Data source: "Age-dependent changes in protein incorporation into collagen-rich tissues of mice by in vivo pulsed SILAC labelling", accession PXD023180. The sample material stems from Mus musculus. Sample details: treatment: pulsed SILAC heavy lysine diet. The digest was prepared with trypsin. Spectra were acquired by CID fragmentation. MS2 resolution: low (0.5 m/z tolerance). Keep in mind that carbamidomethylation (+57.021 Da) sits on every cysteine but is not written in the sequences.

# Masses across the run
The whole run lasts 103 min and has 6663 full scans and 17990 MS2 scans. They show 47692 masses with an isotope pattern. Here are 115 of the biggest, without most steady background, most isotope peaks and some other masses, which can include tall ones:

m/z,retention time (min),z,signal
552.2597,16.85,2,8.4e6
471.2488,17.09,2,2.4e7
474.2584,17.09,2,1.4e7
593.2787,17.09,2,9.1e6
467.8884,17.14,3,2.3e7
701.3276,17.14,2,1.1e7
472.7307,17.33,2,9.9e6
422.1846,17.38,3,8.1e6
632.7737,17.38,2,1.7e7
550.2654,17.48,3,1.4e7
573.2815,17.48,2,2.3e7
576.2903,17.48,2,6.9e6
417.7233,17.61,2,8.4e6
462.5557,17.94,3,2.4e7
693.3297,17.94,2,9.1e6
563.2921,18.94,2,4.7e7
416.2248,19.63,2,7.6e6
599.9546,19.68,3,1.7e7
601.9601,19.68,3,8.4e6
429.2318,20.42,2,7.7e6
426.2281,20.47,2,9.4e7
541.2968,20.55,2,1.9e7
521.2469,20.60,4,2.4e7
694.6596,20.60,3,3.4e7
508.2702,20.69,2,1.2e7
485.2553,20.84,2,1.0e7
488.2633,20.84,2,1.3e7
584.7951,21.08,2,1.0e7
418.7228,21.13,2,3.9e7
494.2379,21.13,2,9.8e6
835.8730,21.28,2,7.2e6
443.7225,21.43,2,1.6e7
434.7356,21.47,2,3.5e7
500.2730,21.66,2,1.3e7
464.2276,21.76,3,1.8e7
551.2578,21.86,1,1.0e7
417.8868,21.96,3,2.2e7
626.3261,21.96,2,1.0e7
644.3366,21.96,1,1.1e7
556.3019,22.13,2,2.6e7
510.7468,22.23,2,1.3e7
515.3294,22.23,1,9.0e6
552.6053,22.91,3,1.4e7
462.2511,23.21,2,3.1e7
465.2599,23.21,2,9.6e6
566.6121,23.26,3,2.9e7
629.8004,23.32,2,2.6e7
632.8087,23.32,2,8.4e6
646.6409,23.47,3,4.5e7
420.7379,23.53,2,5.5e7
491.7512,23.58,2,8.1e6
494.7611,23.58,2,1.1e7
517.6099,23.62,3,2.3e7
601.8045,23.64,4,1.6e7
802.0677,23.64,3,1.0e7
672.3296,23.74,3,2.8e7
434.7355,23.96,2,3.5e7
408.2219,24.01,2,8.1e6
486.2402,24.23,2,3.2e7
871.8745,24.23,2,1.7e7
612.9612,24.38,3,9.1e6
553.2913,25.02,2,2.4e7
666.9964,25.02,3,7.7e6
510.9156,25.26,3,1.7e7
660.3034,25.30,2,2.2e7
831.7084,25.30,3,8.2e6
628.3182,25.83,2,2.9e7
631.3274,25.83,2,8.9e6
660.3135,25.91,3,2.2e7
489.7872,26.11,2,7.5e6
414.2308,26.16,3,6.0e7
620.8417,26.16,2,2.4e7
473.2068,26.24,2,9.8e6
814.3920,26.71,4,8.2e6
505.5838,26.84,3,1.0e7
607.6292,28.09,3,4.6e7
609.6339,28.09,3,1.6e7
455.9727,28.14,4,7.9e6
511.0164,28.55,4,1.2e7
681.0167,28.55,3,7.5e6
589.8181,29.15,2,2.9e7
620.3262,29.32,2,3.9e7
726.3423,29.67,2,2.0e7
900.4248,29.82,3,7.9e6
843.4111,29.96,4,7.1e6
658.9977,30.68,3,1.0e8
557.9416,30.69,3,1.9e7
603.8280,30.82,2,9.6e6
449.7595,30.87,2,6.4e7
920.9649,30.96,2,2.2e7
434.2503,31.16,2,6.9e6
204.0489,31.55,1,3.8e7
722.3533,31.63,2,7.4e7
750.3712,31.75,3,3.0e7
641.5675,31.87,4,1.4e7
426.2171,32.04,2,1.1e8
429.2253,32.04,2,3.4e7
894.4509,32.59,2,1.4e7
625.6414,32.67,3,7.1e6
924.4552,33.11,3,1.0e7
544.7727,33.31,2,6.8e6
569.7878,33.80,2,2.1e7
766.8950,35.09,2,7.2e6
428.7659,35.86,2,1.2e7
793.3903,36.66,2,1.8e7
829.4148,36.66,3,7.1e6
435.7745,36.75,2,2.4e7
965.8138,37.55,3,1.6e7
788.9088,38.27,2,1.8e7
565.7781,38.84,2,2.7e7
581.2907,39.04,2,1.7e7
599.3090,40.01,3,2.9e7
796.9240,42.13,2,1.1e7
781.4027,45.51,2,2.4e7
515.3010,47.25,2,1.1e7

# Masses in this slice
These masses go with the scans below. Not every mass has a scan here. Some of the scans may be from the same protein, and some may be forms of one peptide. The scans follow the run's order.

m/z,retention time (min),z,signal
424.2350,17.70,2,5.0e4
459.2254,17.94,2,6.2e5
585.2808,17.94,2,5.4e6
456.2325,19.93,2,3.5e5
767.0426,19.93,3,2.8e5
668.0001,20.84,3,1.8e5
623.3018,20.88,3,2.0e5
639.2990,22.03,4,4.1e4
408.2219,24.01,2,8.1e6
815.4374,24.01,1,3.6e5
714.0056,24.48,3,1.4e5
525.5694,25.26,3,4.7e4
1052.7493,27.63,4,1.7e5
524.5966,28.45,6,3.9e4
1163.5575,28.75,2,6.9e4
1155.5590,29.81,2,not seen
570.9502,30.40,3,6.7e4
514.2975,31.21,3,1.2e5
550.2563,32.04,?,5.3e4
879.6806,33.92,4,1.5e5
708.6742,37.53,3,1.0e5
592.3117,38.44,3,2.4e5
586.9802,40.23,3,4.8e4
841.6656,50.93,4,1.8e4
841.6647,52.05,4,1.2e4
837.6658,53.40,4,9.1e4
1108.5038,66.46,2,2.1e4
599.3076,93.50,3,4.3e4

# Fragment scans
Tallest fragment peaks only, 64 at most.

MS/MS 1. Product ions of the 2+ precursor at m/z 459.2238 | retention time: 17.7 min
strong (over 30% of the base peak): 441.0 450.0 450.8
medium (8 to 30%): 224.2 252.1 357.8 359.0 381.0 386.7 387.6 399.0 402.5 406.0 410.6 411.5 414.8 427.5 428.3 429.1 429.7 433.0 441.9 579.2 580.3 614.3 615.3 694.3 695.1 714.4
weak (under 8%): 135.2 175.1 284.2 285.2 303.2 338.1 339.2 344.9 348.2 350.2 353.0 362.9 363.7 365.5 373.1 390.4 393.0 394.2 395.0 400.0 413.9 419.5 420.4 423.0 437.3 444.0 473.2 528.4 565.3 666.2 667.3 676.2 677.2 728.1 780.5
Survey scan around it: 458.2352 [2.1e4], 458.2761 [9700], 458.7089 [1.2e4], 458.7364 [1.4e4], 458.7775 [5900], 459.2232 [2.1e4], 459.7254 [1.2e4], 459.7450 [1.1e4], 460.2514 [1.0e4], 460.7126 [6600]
Best hit: HNTPEDAK(+6) (98%)
Source protein: Dolichyl-diphosphooligosaccharide--protein glycosyltransferase subunit STT3A (Stt3a, P46978)
Fragment assignments: 450.0 -> precursor-H2O++, 694.3 -> b6, 224.2 -> y2 or a2, 252.1 -> b2, 695.1 -> b6 13C, 579.2 -> b5, 339.2 -> y3, 780.5 -> y7, 677.2 -> b6-NH3, 565.3 -> y5, 135.2 -> y1-H2O, 676.2 -> b6-H2O

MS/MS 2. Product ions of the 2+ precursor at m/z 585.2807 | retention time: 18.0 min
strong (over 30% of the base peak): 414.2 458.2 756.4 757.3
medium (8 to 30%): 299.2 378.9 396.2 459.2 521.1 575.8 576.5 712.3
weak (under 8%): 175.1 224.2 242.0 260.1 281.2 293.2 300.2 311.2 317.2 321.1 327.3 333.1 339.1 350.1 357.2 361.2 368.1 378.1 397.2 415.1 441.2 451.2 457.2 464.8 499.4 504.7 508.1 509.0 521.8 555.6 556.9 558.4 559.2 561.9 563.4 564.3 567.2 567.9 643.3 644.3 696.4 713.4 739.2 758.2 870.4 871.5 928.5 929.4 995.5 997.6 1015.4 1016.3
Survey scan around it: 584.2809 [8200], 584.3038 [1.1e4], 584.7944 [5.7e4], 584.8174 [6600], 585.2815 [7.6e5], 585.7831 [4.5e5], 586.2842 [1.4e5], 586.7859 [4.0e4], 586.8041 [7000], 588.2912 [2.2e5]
Best hit: GPSGDP(ox)GKPGER (75%) / something unlisted (25%)
Source protein: Collagen alpha-2(I) chain (Col1a2, Q01149), if the peptide is right
Fragment assignments: 756.4 -> y7, 458.2 -> y4, 414.2 -> b5, 757.3 -> y7 13C, 396.2 -> b5-H2O, 576.5 -> precursor-H2O++, 378.9 -> y7++, 712.3 -> b8, 299.2 -> b4, 459.2 -> y4 13C, 415.1 -> b5 13C, 1015.4 -> y10, 643.3 -> y6, 567.2 -> b7-NH3, 464.8 -> y9++, 995.5 -> b11, 928.5 -> y9, 713.4 -> b8 13C, 224.2 -> b3-H2O, 1016.3 -> y10 13C, 871.5 -> y8, 556.9 -> y11++, 929.4 -> y9 13C, 397.2 -> b5-H2O 13C, 644.3 -> y6 13C

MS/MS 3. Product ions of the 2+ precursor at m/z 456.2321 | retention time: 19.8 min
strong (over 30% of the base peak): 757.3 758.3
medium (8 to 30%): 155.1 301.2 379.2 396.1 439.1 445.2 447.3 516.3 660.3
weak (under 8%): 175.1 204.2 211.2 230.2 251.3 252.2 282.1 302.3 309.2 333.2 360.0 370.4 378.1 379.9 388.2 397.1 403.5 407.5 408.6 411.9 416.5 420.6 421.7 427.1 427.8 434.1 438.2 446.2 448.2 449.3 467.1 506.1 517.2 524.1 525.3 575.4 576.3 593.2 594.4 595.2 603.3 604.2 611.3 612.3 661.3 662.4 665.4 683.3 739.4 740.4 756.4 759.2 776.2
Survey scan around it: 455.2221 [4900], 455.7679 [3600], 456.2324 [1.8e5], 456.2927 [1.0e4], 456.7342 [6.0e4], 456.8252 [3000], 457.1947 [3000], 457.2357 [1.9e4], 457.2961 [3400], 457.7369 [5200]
Best hit: GPPGSAGSPGK (99%)
Source protein: Collagen alpha-1(I) chain (Col1a1, P11087)
Fragment assignments: 757.3 -> y9, 758.3 -> y9 13C, 447.3 -> precursor-H2O++, 155.1 -> b2, 379.2 -> y9++, 660.3 -> y8, 301.2 -> y3, 445.2 -> y5, 396.1 -> b5, 516.3 -> y6, 439.1 -> a6, 661.3 -> y8 13C, 739.4 -> y9-H2O, 467.1 -> b6, 252.2 -> b3, 603.3 -> y7, 593.2 -> b8-H2O, 611.3 -> b8, 427.8 -> y10++, 309.2 -> b4, 446.2 -> y5 13C, 388.2 -> y4, 378.1 -> b5-H2O, 397.1 -> b5 13C, 524.1 -> b7, 604.2 -> y7 13C, 517.2 -> y6 13C, 612.3 -> b8 13C, 525.3 -> b7 13C

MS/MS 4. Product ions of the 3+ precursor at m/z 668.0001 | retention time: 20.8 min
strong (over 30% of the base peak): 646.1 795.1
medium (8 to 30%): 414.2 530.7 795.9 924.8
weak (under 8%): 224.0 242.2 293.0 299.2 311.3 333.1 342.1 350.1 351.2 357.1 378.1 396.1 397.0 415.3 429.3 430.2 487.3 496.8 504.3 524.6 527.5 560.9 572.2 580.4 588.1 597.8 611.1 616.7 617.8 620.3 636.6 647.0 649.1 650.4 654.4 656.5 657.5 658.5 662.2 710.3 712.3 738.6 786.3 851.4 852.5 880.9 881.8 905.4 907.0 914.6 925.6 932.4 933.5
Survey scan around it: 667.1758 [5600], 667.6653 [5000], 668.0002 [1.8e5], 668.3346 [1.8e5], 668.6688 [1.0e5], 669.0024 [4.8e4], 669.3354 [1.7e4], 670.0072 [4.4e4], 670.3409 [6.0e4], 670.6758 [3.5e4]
Best hit: GPSGDP(ox)GKPGERGHP(ox)GLAGAR (75%) / something unlisted (25%)
Source protein: Collagen alpha-2(I) chain (Col1a2, Q01149), if the peptide is right
Fragment assignments: 795.1 -> y16++, 646.1 -> y13++, 414.2 -> b5, 924.8 -> y19++, 530.7 -> y16+++, 657.5 -> y7, 299.2 -> b4, 712.3 -> b8, 852.5 -> y17++, 738.6 -> y15++, 415.3 -> b5 13C, 504.3 -> y10++, 242.2 -> b3, 658.5 -> y7 13C

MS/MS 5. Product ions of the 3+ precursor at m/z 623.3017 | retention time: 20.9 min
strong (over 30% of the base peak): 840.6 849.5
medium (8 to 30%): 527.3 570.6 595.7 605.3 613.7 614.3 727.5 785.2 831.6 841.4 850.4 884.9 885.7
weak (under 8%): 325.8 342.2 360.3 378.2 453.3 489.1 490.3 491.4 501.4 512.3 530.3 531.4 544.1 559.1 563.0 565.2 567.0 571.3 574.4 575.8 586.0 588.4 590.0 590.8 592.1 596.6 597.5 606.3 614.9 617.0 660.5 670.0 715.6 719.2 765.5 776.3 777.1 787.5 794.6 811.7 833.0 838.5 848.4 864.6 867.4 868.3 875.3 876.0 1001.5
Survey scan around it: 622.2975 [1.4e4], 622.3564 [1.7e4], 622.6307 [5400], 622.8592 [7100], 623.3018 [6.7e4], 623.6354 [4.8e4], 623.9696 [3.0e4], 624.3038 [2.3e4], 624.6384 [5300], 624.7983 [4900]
Best hit: VAEDDEDDDVDTK(+6)K(+6)QK(+6) (99%)
Source protein: Prothymosin alpha (Ptma, P26350)
Fragment assignments: 849.5 -> y14++, 840.6 -> y14-H2O++, 605.3 -> y10++, 884.9 -> y15++, 785.2 -> y13++, 727.5 -> y12++ or b13++, 530.3 -> b5, 765.5 -> y6, 864.6 -> y7

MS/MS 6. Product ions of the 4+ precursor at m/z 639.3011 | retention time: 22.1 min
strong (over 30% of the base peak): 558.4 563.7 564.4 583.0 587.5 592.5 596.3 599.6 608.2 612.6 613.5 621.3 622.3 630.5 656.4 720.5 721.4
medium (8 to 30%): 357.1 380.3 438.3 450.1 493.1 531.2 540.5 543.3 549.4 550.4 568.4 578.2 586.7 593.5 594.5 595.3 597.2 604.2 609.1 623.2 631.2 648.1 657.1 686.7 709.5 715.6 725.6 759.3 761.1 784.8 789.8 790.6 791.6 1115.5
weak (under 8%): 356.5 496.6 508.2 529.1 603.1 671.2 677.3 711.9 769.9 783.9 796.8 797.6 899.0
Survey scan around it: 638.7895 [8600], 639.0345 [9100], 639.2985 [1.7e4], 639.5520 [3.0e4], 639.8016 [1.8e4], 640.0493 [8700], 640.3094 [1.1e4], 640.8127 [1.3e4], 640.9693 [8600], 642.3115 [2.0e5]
Best hit: GESGNKGEP(ox)GSVGAQGPP(ox)GPSGEEGKR (30%) / GESGNKGEP(ox)GSVGAQGPPGP(ox)SGEEGKR (10%) / something unlisted (60%)
Source protein: Collagen alpha-2(I) chain (Col1a2, Q01149), if the peptide is right
Fragment assignments under the best match: 592.5 -> y12++, 720.5 -> y15++, 622.3 -> b14++, 558.4 -> b12++, 599.6 -> y19+++, 656.4 -> y13++, 686.7 -> b15++, 759.3 -> b8, 380.3 -> b8++, 761.1 -> y16-H2O++ or y24+++, 586.7 -> b13++, 1115.5 -> b12, 677.3 -> b15-H2O++, 769.9 -> y16++

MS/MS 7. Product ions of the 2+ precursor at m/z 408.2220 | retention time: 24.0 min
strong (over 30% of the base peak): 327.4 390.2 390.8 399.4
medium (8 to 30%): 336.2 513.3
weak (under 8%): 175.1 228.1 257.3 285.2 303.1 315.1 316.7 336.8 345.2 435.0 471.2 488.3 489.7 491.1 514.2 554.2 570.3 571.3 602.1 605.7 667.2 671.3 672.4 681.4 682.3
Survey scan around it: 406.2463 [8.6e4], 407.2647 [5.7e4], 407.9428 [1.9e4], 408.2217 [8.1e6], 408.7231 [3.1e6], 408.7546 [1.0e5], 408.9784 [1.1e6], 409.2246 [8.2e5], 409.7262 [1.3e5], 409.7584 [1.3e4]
Best hit: GSTGPAGIR (99%)
Source protein: Collagen alpha-2(I) chain (Col1a2, Q01149)
Fragment assignments: 399.4 -> precursor-H2O++, 513.3 -> y5, 336.2 -> y7++, 570.3 -> y6, 285.2 -> b4-H2O, 514.2 -> y5 13C, 303.1 -> b4, 228.1 -> b3-H2O, 571.3 -> y6 13C, 345.2 -> y3, 671.3 -> y7, 471.2 -> b6, 175.1 -> y1

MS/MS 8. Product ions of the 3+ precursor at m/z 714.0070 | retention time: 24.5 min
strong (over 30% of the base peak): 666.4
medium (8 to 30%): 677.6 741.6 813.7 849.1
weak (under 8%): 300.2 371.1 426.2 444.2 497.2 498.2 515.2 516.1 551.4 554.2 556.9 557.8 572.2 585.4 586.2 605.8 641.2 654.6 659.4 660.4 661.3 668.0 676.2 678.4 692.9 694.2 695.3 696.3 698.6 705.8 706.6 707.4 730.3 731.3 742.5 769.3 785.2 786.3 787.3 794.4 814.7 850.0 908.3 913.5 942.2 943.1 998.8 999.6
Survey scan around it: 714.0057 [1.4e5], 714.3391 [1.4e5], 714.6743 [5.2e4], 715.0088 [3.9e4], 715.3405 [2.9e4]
Best hit: GSP(ox)GEAGSAGP(ox)AGPP(ox)GLRGSP(ox)GSR (30%) / something unlisted (70%)
Source protein: Collagen alpha-2(I) chain (Col1a2, Q01149), if the peptide is right
Fragment assignments: 666.4 -> y22+++, 813.7 -> y18++, 849.1 -> y19++, 677.6 -> y14++, 741.6 -> y16++, 705.8 -> y15++, 556.9 -> y11++, 497.2 -> b6-H2O, 585.4 -> y12++, 730.3 -> b9, 515.2 -> b6, 942.2 -> y21++, 769.3 -> b10-H2O, 787.3 -> b10, 641.2 -> b8-H2O, 498.2 -> b6-H2O 13C, 516.1 -> b6 13C, 731.3 -> b9 13C

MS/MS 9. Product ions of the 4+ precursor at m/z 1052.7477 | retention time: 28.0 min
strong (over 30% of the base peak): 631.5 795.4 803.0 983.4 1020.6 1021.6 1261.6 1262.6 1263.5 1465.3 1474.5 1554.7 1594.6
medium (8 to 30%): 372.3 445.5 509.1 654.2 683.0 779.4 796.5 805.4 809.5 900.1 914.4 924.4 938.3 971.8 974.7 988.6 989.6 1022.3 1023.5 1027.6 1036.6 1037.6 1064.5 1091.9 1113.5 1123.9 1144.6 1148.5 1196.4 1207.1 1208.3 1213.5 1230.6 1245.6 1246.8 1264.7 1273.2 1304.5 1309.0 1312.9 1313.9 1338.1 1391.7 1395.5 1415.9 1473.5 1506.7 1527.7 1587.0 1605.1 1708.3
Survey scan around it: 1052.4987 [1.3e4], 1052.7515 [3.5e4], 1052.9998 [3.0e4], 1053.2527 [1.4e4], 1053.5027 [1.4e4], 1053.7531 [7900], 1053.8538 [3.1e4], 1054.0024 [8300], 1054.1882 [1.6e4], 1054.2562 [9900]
Best hit: not identified

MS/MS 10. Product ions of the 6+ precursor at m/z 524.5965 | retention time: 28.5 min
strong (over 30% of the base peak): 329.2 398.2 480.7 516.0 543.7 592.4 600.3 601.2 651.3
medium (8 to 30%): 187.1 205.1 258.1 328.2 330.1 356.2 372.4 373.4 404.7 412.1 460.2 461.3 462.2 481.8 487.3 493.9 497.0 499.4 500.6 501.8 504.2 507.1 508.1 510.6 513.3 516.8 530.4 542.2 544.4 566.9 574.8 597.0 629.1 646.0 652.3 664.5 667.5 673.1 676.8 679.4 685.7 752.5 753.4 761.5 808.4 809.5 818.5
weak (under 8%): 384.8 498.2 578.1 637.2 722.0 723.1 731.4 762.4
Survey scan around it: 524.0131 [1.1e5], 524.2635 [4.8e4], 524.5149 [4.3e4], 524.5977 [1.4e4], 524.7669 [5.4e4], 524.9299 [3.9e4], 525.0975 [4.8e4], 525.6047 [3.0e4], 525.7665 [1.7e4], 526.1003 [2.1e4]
Best hit: unidentified

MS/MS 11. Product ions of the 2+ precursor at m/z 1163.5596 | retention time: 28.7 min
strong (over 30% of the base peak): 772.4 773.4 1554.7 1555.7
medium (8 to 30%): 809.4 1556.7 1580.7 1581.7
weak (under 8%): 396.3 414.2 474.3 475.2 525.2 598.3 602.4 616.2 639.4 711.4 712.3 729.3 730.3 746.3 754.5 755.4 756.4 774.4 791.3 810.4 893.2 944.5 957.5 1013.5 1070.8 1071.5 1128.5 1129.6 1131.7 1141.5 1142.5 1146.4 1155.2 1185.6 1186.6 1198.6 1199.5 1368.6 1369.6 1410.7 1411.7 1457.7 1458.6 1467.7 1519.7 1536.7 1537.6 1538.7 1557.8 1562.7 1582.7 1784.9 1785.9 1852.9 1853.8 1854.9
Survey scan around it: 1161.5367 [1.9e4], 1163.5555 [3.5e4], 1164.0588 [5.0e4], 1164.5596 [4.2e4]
Best hit: GEAGNIGFP(ox)GPKGPSGDP(ox)GKP(ox)GER (75%) / something unlisted (25%)
Source protein: Collagen alpha-2(I) chain (Col1a2, Q01149), if the peptide is right
Fragment assignments: 772.4 -> y7, 1554.7 -> b17, 1555.7 -> b17 13C, 773.4 -> y7 13C, 1581.7 -> y16 13C, 1580.7 -> y16, 1070.8 -> y22++, 474.3 -> y4, 1185.6 -> y12, 1186.6 -> y12 13C, 1853.8 -> b20 13C, 729.3 -> b8-NH3, 755.4 -> y7-NH3, 754.5 -> y7-H2O, 1852.9 -> b20, 1128.5 -> y11, 1537.6 -> b17-NH3, 1013.5 -> b11, 1538.7 -> b17-NH3 13C, 1410.7 -> y14, 1785.9 -> y18 13C, 1784.9 -> y18, 602.4 -> y5, 756.4 -> y7-NH3 13C, 1536.7 -> b17-H2O, 1198.6 -> b13, 475.2 -> y4 13C, 944.5 -> y9, 730.3 -> b8-NH3 13C, 1129.6 -> y11 13C, 525.2 -> b6-NH3

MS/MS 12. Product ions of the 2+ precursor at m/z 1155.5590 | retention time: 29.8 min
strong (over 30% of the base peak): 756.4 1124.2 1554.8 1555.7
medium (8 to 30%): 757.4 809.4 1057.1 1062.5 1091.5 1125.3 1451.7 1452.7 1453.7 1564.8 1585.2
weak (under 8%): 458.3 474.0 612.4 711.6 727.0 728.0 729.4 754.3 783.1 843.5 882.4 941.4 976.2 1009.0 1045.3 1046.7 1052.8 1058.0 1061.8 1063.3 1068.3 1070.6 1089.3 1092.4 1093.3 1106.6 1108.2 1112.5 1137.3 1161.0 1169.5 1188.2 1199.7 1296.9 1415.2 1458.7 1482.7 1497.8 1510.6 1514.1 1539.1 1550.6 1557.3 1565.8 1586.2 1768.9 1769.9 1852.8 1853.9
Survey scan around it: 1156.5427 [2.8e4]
Best hit: GEAGNIGFP(ox)GPKGPSGDP(ox)GKPGER (30%) / something unlisted (70%)
Source protein: Collagen alpha-2(I) chain (Col1a2, Q01149), if the peptide is right
Fragment assignments: 756.4 -> y7, 1554.8 -> b17, 1555.7 -> b17 13C, 1451.7 -> y15, 757.4 -> y7 13C, 1564.8 -> y16, 1452.7 -> y15 13C, 1062.5 -> y22++, 1565.8 -> y16 13C, 458.3 -> y4, 729.4 -> b8-NH3, 783.1 -> y16++, 941.4 -> y19++, 1852.8 -> b20, 1112.5 -> y11, 1853.9 -> b20 13C, 1768.9 -> y18, 1169.5 -> y12, 1769.9 -> y18 13C

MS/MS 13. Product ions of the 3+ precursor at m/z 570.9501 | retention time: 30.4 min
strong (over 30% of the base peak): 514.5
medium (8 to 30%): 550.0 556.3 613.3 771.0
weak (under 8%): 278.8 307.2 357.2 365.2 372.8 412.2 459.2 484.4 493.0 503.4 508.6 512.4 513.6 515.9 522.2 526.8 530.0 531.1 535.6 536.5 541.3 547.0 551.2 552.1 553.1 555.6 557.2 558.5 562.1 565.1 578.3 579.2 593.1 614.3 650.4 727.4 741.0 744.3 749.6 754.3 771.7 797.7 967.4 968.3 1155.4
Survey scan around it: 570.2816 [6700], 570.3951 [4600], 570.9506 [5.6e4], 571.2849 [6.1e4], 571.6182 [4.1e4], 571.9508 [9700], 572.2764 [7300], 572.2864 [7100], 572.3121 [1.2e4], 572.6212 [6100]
Best hit: GLP(ox)GADGRAGVMGPP(ox)GNR (35%) / something unlisted (65%)
Source protein: Collagen alpha-2(I) chain (Col1a2, Q01149), if the peptide is right
Fragment assignments: 514.5 -> y16+++, 556.3 -> y5, 550.0 -> b12++, 771.0 -> y16++, 613.3 -> y6, 484.4 -> b11++, 744.3 -> y7, 278.8 -> y5++, 593.1 -> y12++, 650.4 -> y13++, 614.3 -> y6 13C, 372.8 -> y7++, 557.2 -> y5 13C

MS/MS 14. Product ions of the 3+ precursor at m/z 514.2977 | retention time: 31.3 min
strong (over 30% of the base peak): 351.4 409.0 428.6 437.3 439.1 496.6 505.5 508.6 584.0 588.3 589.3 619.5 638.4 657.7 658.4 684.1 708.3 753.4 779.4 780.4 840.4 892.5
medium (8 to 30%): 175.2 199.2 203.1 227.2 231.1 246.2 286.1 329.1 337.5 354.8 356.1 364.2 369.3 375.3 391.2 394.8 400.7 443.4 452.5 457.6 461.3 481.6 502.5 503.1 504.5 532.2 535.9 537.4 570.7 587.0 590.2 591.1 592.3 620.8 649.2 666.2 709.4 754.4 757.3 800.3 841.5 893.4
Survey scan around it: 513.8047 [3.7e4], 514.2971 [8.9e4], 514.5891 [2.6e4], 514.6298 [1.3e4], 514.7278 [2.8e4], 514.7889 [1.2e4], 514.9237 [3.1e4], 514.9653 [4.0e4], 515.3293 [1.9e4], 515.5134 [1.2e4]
Best hit: LLHSHISDTSVVVK(+6) (99%)
Source protein: Keratin, type II cuticular 87 (Krt87, Q6IMF0) (or a close relative)
Fragment assignments: 840.4 -> y8, 657.7 -> y12++, 439.1 -> y12+++, 588.3 -> b5, 638.4 -> y6, 508.6 -> precursor-H2O+++, 351.4 -> y3 or b6++, 753.4 -> y7, 364.2 -> b3, 227.2 -> b2, 452.5 -> b8++, 199.2 -> a2, 754.4 -> y7 13C, 841.5 -> y8 13C, 537.4 -> y5, 443.4 -> b8-H2O++, 394.8 -> b7++

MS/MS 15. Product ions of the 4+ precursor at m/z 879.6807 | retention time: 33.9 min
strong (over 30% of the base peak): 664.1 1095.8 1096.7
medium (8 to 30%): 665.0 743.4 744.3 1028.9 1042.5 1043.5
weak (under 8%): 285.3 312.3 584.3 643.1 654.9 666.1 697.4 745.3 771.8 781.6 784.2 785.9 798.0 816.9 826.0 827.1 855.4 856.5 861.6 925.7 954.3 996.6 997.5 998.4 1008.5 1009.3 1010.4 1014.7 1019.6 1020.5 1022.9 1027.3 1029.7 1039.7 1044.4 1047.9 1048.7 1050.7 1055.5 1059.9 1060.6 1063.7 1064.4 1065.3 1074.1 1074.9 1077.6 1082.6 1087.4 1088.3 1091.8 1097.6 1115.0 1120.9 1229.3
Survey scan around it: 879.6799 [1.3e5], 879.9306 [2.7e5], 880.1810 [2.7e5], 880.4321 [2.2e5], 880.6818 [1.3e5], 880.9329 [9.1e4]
Best hit: unidentified

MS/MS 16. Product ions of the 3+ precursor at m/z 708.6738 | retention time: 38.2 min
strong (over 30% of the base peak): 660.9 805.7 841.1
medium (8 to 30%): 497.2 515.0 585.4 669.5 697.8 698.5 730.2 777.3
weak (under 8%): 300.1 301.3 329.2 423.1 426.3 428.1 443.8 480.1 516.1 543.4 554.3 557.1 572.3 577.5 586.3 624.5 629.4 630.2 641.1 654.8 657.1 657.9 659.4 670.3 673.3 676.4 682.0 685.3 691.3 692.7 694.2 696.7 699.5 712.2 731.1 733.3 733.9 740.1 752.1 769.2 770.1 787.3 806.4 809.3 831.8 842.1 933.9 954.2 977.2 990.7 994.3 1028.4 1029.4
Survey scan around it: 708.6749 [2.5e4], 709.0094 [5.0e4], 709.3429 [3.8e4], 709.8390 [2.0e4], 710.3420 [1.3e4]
Best hit: GSP(ox)GEAGSAGPAGPP(ox)GLRGSP(ox)GSR (35%) / something unlisted (65%)
Source protein: Collagen alpha-2(I) chain (Col1a2, Q01149), if the peptide is right
Fragment assignments: 660.9 -> y22+++, 805.7 -> y18++, 841.1 -> y19++, 697.8 -> y15++, 669.5 -> y14++, 777.3 -> y17++, 515.0 -> b6, 730.2 -> b9, 497.2 -> b6-H2O, 585.4 -> y12++, 572.3 -> b7, 659.4 -> b8, 787.3 -> b10, 516.1 -> b6 13C, 731.1 -> b9 13C

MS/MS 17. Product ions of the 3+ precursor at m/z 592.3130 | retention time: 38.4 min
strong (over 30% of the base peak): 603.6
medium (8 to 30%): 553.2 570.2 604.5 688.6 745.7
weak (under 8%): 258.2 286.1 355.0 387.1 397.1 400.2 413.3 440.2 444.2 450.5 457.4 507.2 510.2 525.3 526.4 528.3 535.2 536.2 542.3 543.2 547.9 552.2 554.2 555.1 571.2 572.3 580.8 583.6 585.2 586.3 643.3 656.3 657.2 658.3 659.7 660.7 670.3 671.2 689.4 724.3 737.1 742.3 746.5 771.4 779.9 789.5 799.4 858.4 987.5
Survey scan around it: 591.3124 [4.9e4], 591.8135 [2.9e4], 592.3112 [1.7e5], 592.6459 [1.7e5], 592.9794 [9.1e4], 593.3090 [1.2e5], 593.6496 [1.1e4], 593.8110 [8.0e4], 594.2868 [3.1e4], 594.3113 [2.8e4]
Best hit: DGLNGLPGP(ox)IGP(ox)P(ox)GPRGR (25%) / DGLNGLP(ox)GPIGP(ox)P(ox)GPRGR (5%) / something unlisted (70%)
Source protein: Collagen alpha-1(I) chain (Col1a1, P11087), if the peptide is right
Fragment assignments under the best match: 603.6 -> y12++, 570.2 -> b6, 553.2 -> b6-NH3, 745.7 -> y15++, 688.6 -> y14++, 571.2 -> b6 13C, 554.2 -> b6-NH3 13C, 525.3 -> y5-NH3, 413.3 -> y8++, 286.1 -> b3, 400.2 -> b4, 542.3 -> y5

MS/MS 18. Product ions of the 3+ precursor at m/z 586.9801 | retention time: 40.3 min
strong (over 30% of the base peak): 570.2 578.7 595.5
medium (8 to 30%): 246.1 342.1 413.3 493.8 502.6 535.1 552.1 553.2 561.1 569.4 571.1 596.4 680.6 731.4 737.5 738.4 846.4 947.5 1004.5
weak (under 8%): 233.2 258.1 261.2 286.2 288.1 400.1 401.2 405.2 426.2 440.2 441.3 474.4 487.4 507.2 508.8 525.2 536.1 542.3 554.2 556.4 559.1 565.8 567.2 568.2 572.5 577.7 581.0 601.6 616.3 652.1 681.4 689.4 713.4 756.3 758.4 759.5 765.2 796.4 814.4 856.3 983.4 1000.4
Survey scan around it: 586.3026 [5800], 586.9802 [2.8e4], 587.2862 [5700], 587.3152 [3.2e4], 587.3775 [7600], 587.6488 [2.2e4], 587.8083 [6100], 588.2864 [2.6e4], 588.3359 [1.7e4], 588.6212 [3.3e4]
Best hit: DGLNGLP(ox)GPIGPP(ox)GPRGR (25%) / DGLNGLP(ox)GPIGP(ox)PGPRGR (5%) / something unlisted (70%)
Source protein: Collagen alpha-1(I) chain (Col1a1, P11087), if the peptide is right
Fragment assignments under the best match: 595.5 -> y12++, 570.2 -> b6, 553.2 -> b6-NH3 or b12++, 737.5 -> y15++, 680.6 -> y14++, 342.1 -> b7++, 571.1 -> b6 13C, 440.2 -> b5-NH3, 286.2 -> b3, 542.3 -> y5, 400.1 -> b4, 258.1 -> a3

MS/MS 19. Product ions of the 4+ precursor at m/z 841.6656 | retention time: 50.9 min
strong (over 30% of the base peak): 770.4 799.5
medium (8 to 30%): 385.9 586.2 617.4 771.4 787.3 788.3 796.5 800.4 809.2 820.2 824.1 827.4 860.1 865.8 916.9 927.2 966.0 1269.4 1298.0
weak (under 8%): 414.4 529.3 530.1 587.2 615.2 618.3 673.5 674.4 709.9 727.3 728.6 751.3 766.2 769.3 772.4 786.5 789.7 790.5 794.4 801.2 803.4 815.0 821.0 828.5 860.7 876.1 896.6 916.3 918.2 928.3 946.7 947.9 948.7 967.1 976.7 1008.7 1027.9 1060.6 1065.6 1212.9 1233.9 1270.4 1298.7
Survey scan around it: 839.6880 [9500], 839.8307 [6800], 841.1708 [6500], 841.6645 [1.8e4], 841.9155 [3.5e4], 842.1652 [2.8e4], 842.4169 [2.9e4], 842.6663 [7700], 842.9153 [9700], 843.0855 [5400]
Best hit: GLP(ox)GEFGLP(ox)GP(ox)AGPRGERGTP(ox)GESGAAGPSGPIGSR (20%) / GLP(ox)GEFGLP(ox)GPAGP(ox)RGERGTP(ox)GESGAAGPSGPIGSR (20%) / something unlisted (60%)
Source protein: Collagen alpha-2(I) chain (Col1a2, Q01149), if the peptide is right
Fragment assignments under the best match: 799.5 -> b25+++, 770.4 -> y8, 865.8 -> b28+++, 787.3 -> b8, 385.9 -> y8++, 771.4 -> y8 13C, 1298.0 -> b28++, 827.4 -> y9, 1269.4 -> b27++, 617.4 -> b6, 916.9 -> b19-H2O++ or y30+++, 788.3 -> b8 13C, 586.2 -> y6, 927.2 -> b30+++, 673.5 -> y7, 529.3 -> y5, 828.5 -> y9 13C, 618.3 -> b6 13C, 976.7 -> b20++, 769.3 -> b8-H2O, 587.2 -> y6 13C, 530.1 -> y5 13C

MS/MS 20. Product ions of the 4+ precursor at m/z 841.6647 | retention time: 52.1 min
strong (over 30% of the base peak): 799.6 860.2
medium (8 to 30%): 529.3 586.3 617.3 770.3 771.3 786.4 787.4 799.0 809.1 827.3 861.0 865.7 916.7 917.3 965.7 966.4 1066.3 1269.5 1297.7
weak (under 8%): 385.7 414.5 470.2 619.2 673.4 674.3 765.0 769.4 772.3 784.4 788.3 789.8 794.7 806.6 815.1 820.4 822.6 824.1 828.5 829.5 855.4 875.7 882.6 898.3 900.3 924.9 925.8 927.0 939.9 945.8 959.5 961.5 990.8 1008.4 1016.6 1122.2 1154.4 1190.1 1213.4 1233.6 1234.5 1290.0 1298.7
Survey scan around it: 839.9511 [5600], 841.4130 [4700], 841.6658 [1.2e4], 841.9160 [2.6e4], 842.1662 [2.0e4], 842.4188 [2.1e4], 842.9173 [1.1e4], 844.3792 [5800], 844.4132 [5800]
Best hit: GLP(ox)GEFGLP(ox)GP(ox)AGPRGERGTP(ox)GESGAAGPSGPIGSR (20%) / GLP(ox)GEFGLP(ox)GPAGP(ox)RGERGTP(ox)GESGAAGPSGPIGSR (20%) / something unlisted (60%)
Source protein: Collagen alpha-2(I) chain (Col1a2, Q01149), if the peptide is right
Fragment assignments under the best match: 860.2 -> y28+++, 770.3 -> y8, 865.7 -> b28+++, 787.4 -> b8, 965.7 -> y31+++, 771.3 -> y8 13C, 827.3 -> y9, 586.3 -> y6, 1269.5 -> b27++, 799.0 -> b25+++, 786.4 -> y18++, 529.3 -> y5, 917.3 -> b19-H2O++ or b19-NH3++, 1297.7 -> b28++, 617.3 -> b6, 673.4 -> y7, 788.3 -> b8 13C, 769.4 -> b8-H2O, 470.2 -> b5, 1233.6 -> b26++

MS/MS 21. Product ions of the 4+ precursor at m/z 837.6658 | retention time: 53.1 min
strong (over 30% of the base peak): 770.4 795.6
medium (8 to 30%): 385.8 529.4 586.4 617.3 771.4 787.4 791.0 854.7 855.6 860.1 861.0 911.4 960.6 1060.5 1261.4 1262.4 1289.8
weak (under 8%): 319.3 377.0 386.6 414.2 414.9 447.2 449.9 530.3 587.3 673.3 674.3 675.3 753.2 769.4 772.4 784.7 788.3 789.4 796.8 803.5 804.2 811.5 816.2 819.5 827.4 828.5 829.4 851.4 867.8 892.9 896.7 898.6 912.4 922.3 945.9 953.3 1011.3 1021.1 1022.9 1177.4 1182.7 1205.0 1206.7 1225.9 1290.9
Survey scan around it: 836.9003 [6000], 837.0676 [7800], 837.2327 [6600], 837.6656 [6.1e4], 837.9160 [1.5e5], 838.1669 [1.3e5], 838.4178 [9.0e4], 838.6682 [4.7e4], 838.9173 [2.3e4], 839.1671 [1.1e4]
Best hit: GLP(ox)GEFGLP(ox)GPAGPRGERGTP(ox)GESGAAGPSGPIGSR (30%) / something unlisted (70%)
Source protein: Collagen alpha-2(I) chain (Col1a2, Q01149), if the peptide is right
Fragment assignments: 770.4 -> y8, 860.1 -> b28+++, 787.4 -> b8, 771.4 -> y8 13C, 1289.8 -> b28++, 911.4 -> y30+++, 529.4 -> y5, 586.4 -> y6, 617.3 -> b6, 385.8 -> y8++, 1261.4 -> b27++, 827.4 -> y9, 788.3 -> b8 13C, 673.3 -> y7, 530.3 -> y5 13C, 587.3 -> y6 13C, 769.4 -> b8-H2O, 1182.7 -> b13, 319.3 -> y3

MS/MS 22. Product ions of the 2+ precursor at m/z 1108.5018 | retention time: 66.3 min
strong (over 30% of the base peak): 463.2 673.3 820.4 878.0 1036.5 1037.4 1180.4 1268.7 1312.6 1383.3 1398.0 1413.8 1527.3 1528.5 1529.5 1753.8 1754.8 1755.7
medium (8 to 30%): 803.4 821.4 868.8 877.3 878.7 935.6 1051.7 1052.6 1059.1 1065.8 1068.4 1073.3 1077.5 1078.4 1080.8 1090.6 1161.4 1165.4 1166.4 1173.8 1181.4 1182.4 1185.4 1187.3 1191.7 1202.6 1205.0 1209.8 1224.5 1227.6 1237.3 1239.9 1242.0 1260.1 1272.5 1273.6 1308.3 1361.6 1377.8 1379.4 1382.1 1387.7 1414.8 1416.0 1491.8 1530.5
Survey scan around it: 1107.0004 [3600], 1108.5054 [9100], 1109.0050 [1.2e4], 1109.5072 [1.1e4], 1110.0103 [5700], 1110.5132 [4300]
Best hit: ISFDPQDTFESEFYLDEK(+6) (90%)
Source protein: Serine (or cysteine) peptidase inhibitor, clade A, member 3K (Serpina3k, A0A0R4J0I1) (or a close relative)
Fragment assignments: 1180.4 -> b10, 1754.8 -> y14 13C, 1413.8 -> y11, 673.3 -> y5, 1036.5 -> y8, 1753.8 -> y14, 1312.6 -> y10, 820.4 -> y6, 463.2 -> b4, 1165.4 -> y9, 1414.8 -> y11 13C, 877.3 -> y14++, 1051.7 -> b9, 803.4 -> b7, 1181.4 -> b10 13C

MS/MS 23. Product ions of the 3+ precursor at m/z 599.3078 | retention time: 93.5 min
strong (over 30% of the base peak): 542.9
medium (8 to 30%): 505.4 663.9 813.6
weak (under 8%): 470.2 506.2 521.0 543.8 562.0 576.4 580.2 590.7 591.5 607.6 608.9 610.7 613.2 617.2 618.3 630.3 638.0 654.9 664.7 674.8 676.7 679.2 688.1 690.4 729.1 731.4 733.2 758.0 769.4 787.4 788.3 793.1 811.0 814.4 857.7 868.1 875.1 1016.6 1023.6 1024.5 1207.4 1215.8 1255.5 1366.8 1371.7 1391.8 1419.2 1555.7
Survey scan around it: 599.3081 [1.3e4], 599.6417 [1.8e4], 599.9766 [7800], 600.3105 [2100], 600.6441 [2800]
Best hit: no reliable match

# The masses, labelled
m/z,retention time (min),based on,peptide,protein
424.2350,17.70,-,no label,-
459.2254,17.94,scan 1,HNTPEDAK(+6),Stt3a
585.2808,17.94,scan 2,GPSGDP(ox)GKPGER (uncertain),"Col1a2, if the peptide is right"
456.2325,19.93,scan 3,GPPGSAGSPGK,Col1a1
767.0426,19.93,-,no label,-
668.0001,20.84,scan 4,GPSGDP(ox)GKPGERGHP(ox)GLAGAR (uncertain),"Col1a2, if the peptide is right"
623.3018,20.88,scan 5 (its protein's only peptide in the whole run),VAEDDEDDDVDTK(+6)K(+6)QK(+6),Ptma (rests on one peptide)
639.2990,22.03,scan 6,GESGNKGEP(ox)GSVGAQGPP(ox)GPSGEEGKR (only a guess),"Col1a2, if the peptide is right"
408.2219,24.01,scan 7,GSTGPAGIR,Col1a2
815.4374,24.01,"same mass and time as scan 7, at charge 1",GSTGPAGIR,Col1a2
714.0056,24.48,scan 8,GSP(ox)GEAGSAGP(ox)AGPP(ox)GLRGSP(ox)GSR (only a guess),"Col1a2, if the peptide is right"
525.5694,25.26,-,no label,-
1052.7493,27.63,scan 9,no label,-
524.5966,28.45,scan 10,no label,-
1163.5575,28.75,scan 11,GEAGNIGFP(ox)GPKGPSGDP(ox)GKP(ox)GER (uncertain),"Col1a2, if the peptide is right"
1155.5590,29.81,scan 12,GEAGNIGFP(ox)GPKGPSGDP(ox)GKPGER (only a guess),"Col1a2, if the peptide is right"
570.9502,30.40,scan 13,GLP(ox)GADGRAGVMGPP(ox)GNR (only a guess),"Col1a2, if the peptide is right"
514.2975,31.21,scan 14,LLHSHISDTSVVVK(+6),Krt87 (or a close relative)
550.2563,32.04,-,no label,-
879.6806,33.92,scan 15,no label,-
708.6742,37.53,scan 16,GSP(ox)GEAGSAGPAGPP(ox)GLRGSP(ox)GSR (only a guess),"Col1a2, if the peptide is right"
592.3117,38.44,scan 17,DGLNGLPGP(ox)IGP(ox)P(ox)GPRGR (only a guess),"Col1a1, if the peptide is right"
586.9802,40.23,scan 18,DGLNGLP(ox)GPIGPP(ox)GPRGR (only a guess),"Col1a1, if the peptide is right"
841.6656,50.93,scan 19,GLP(ox)GEFGLP(ox)GP(ox)AGPRGERGTP(ox)GESGAAGPSGPIGSR (only a guess),"Col1a2, if the peptide is right"
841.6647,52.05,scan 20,GLP(ox)GEFGLP(ox)GP(ox)AGPRGERGTP(ox)GESGAAGPSGPIGSR (only a guess),"Col1a2, if the peptide is right"
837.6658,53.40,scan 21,GLP(ox)GEFGLP(ox)GPAGPRGERGTP(ox)GESGAAGPSGPIGSR (only a guess),"Col1a2, if the peptide is right"
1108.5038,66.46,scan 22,ISFDPQDTFESEFYLDEK(+6),Serpina3k (or a close relative)
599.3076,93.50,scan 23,no label,-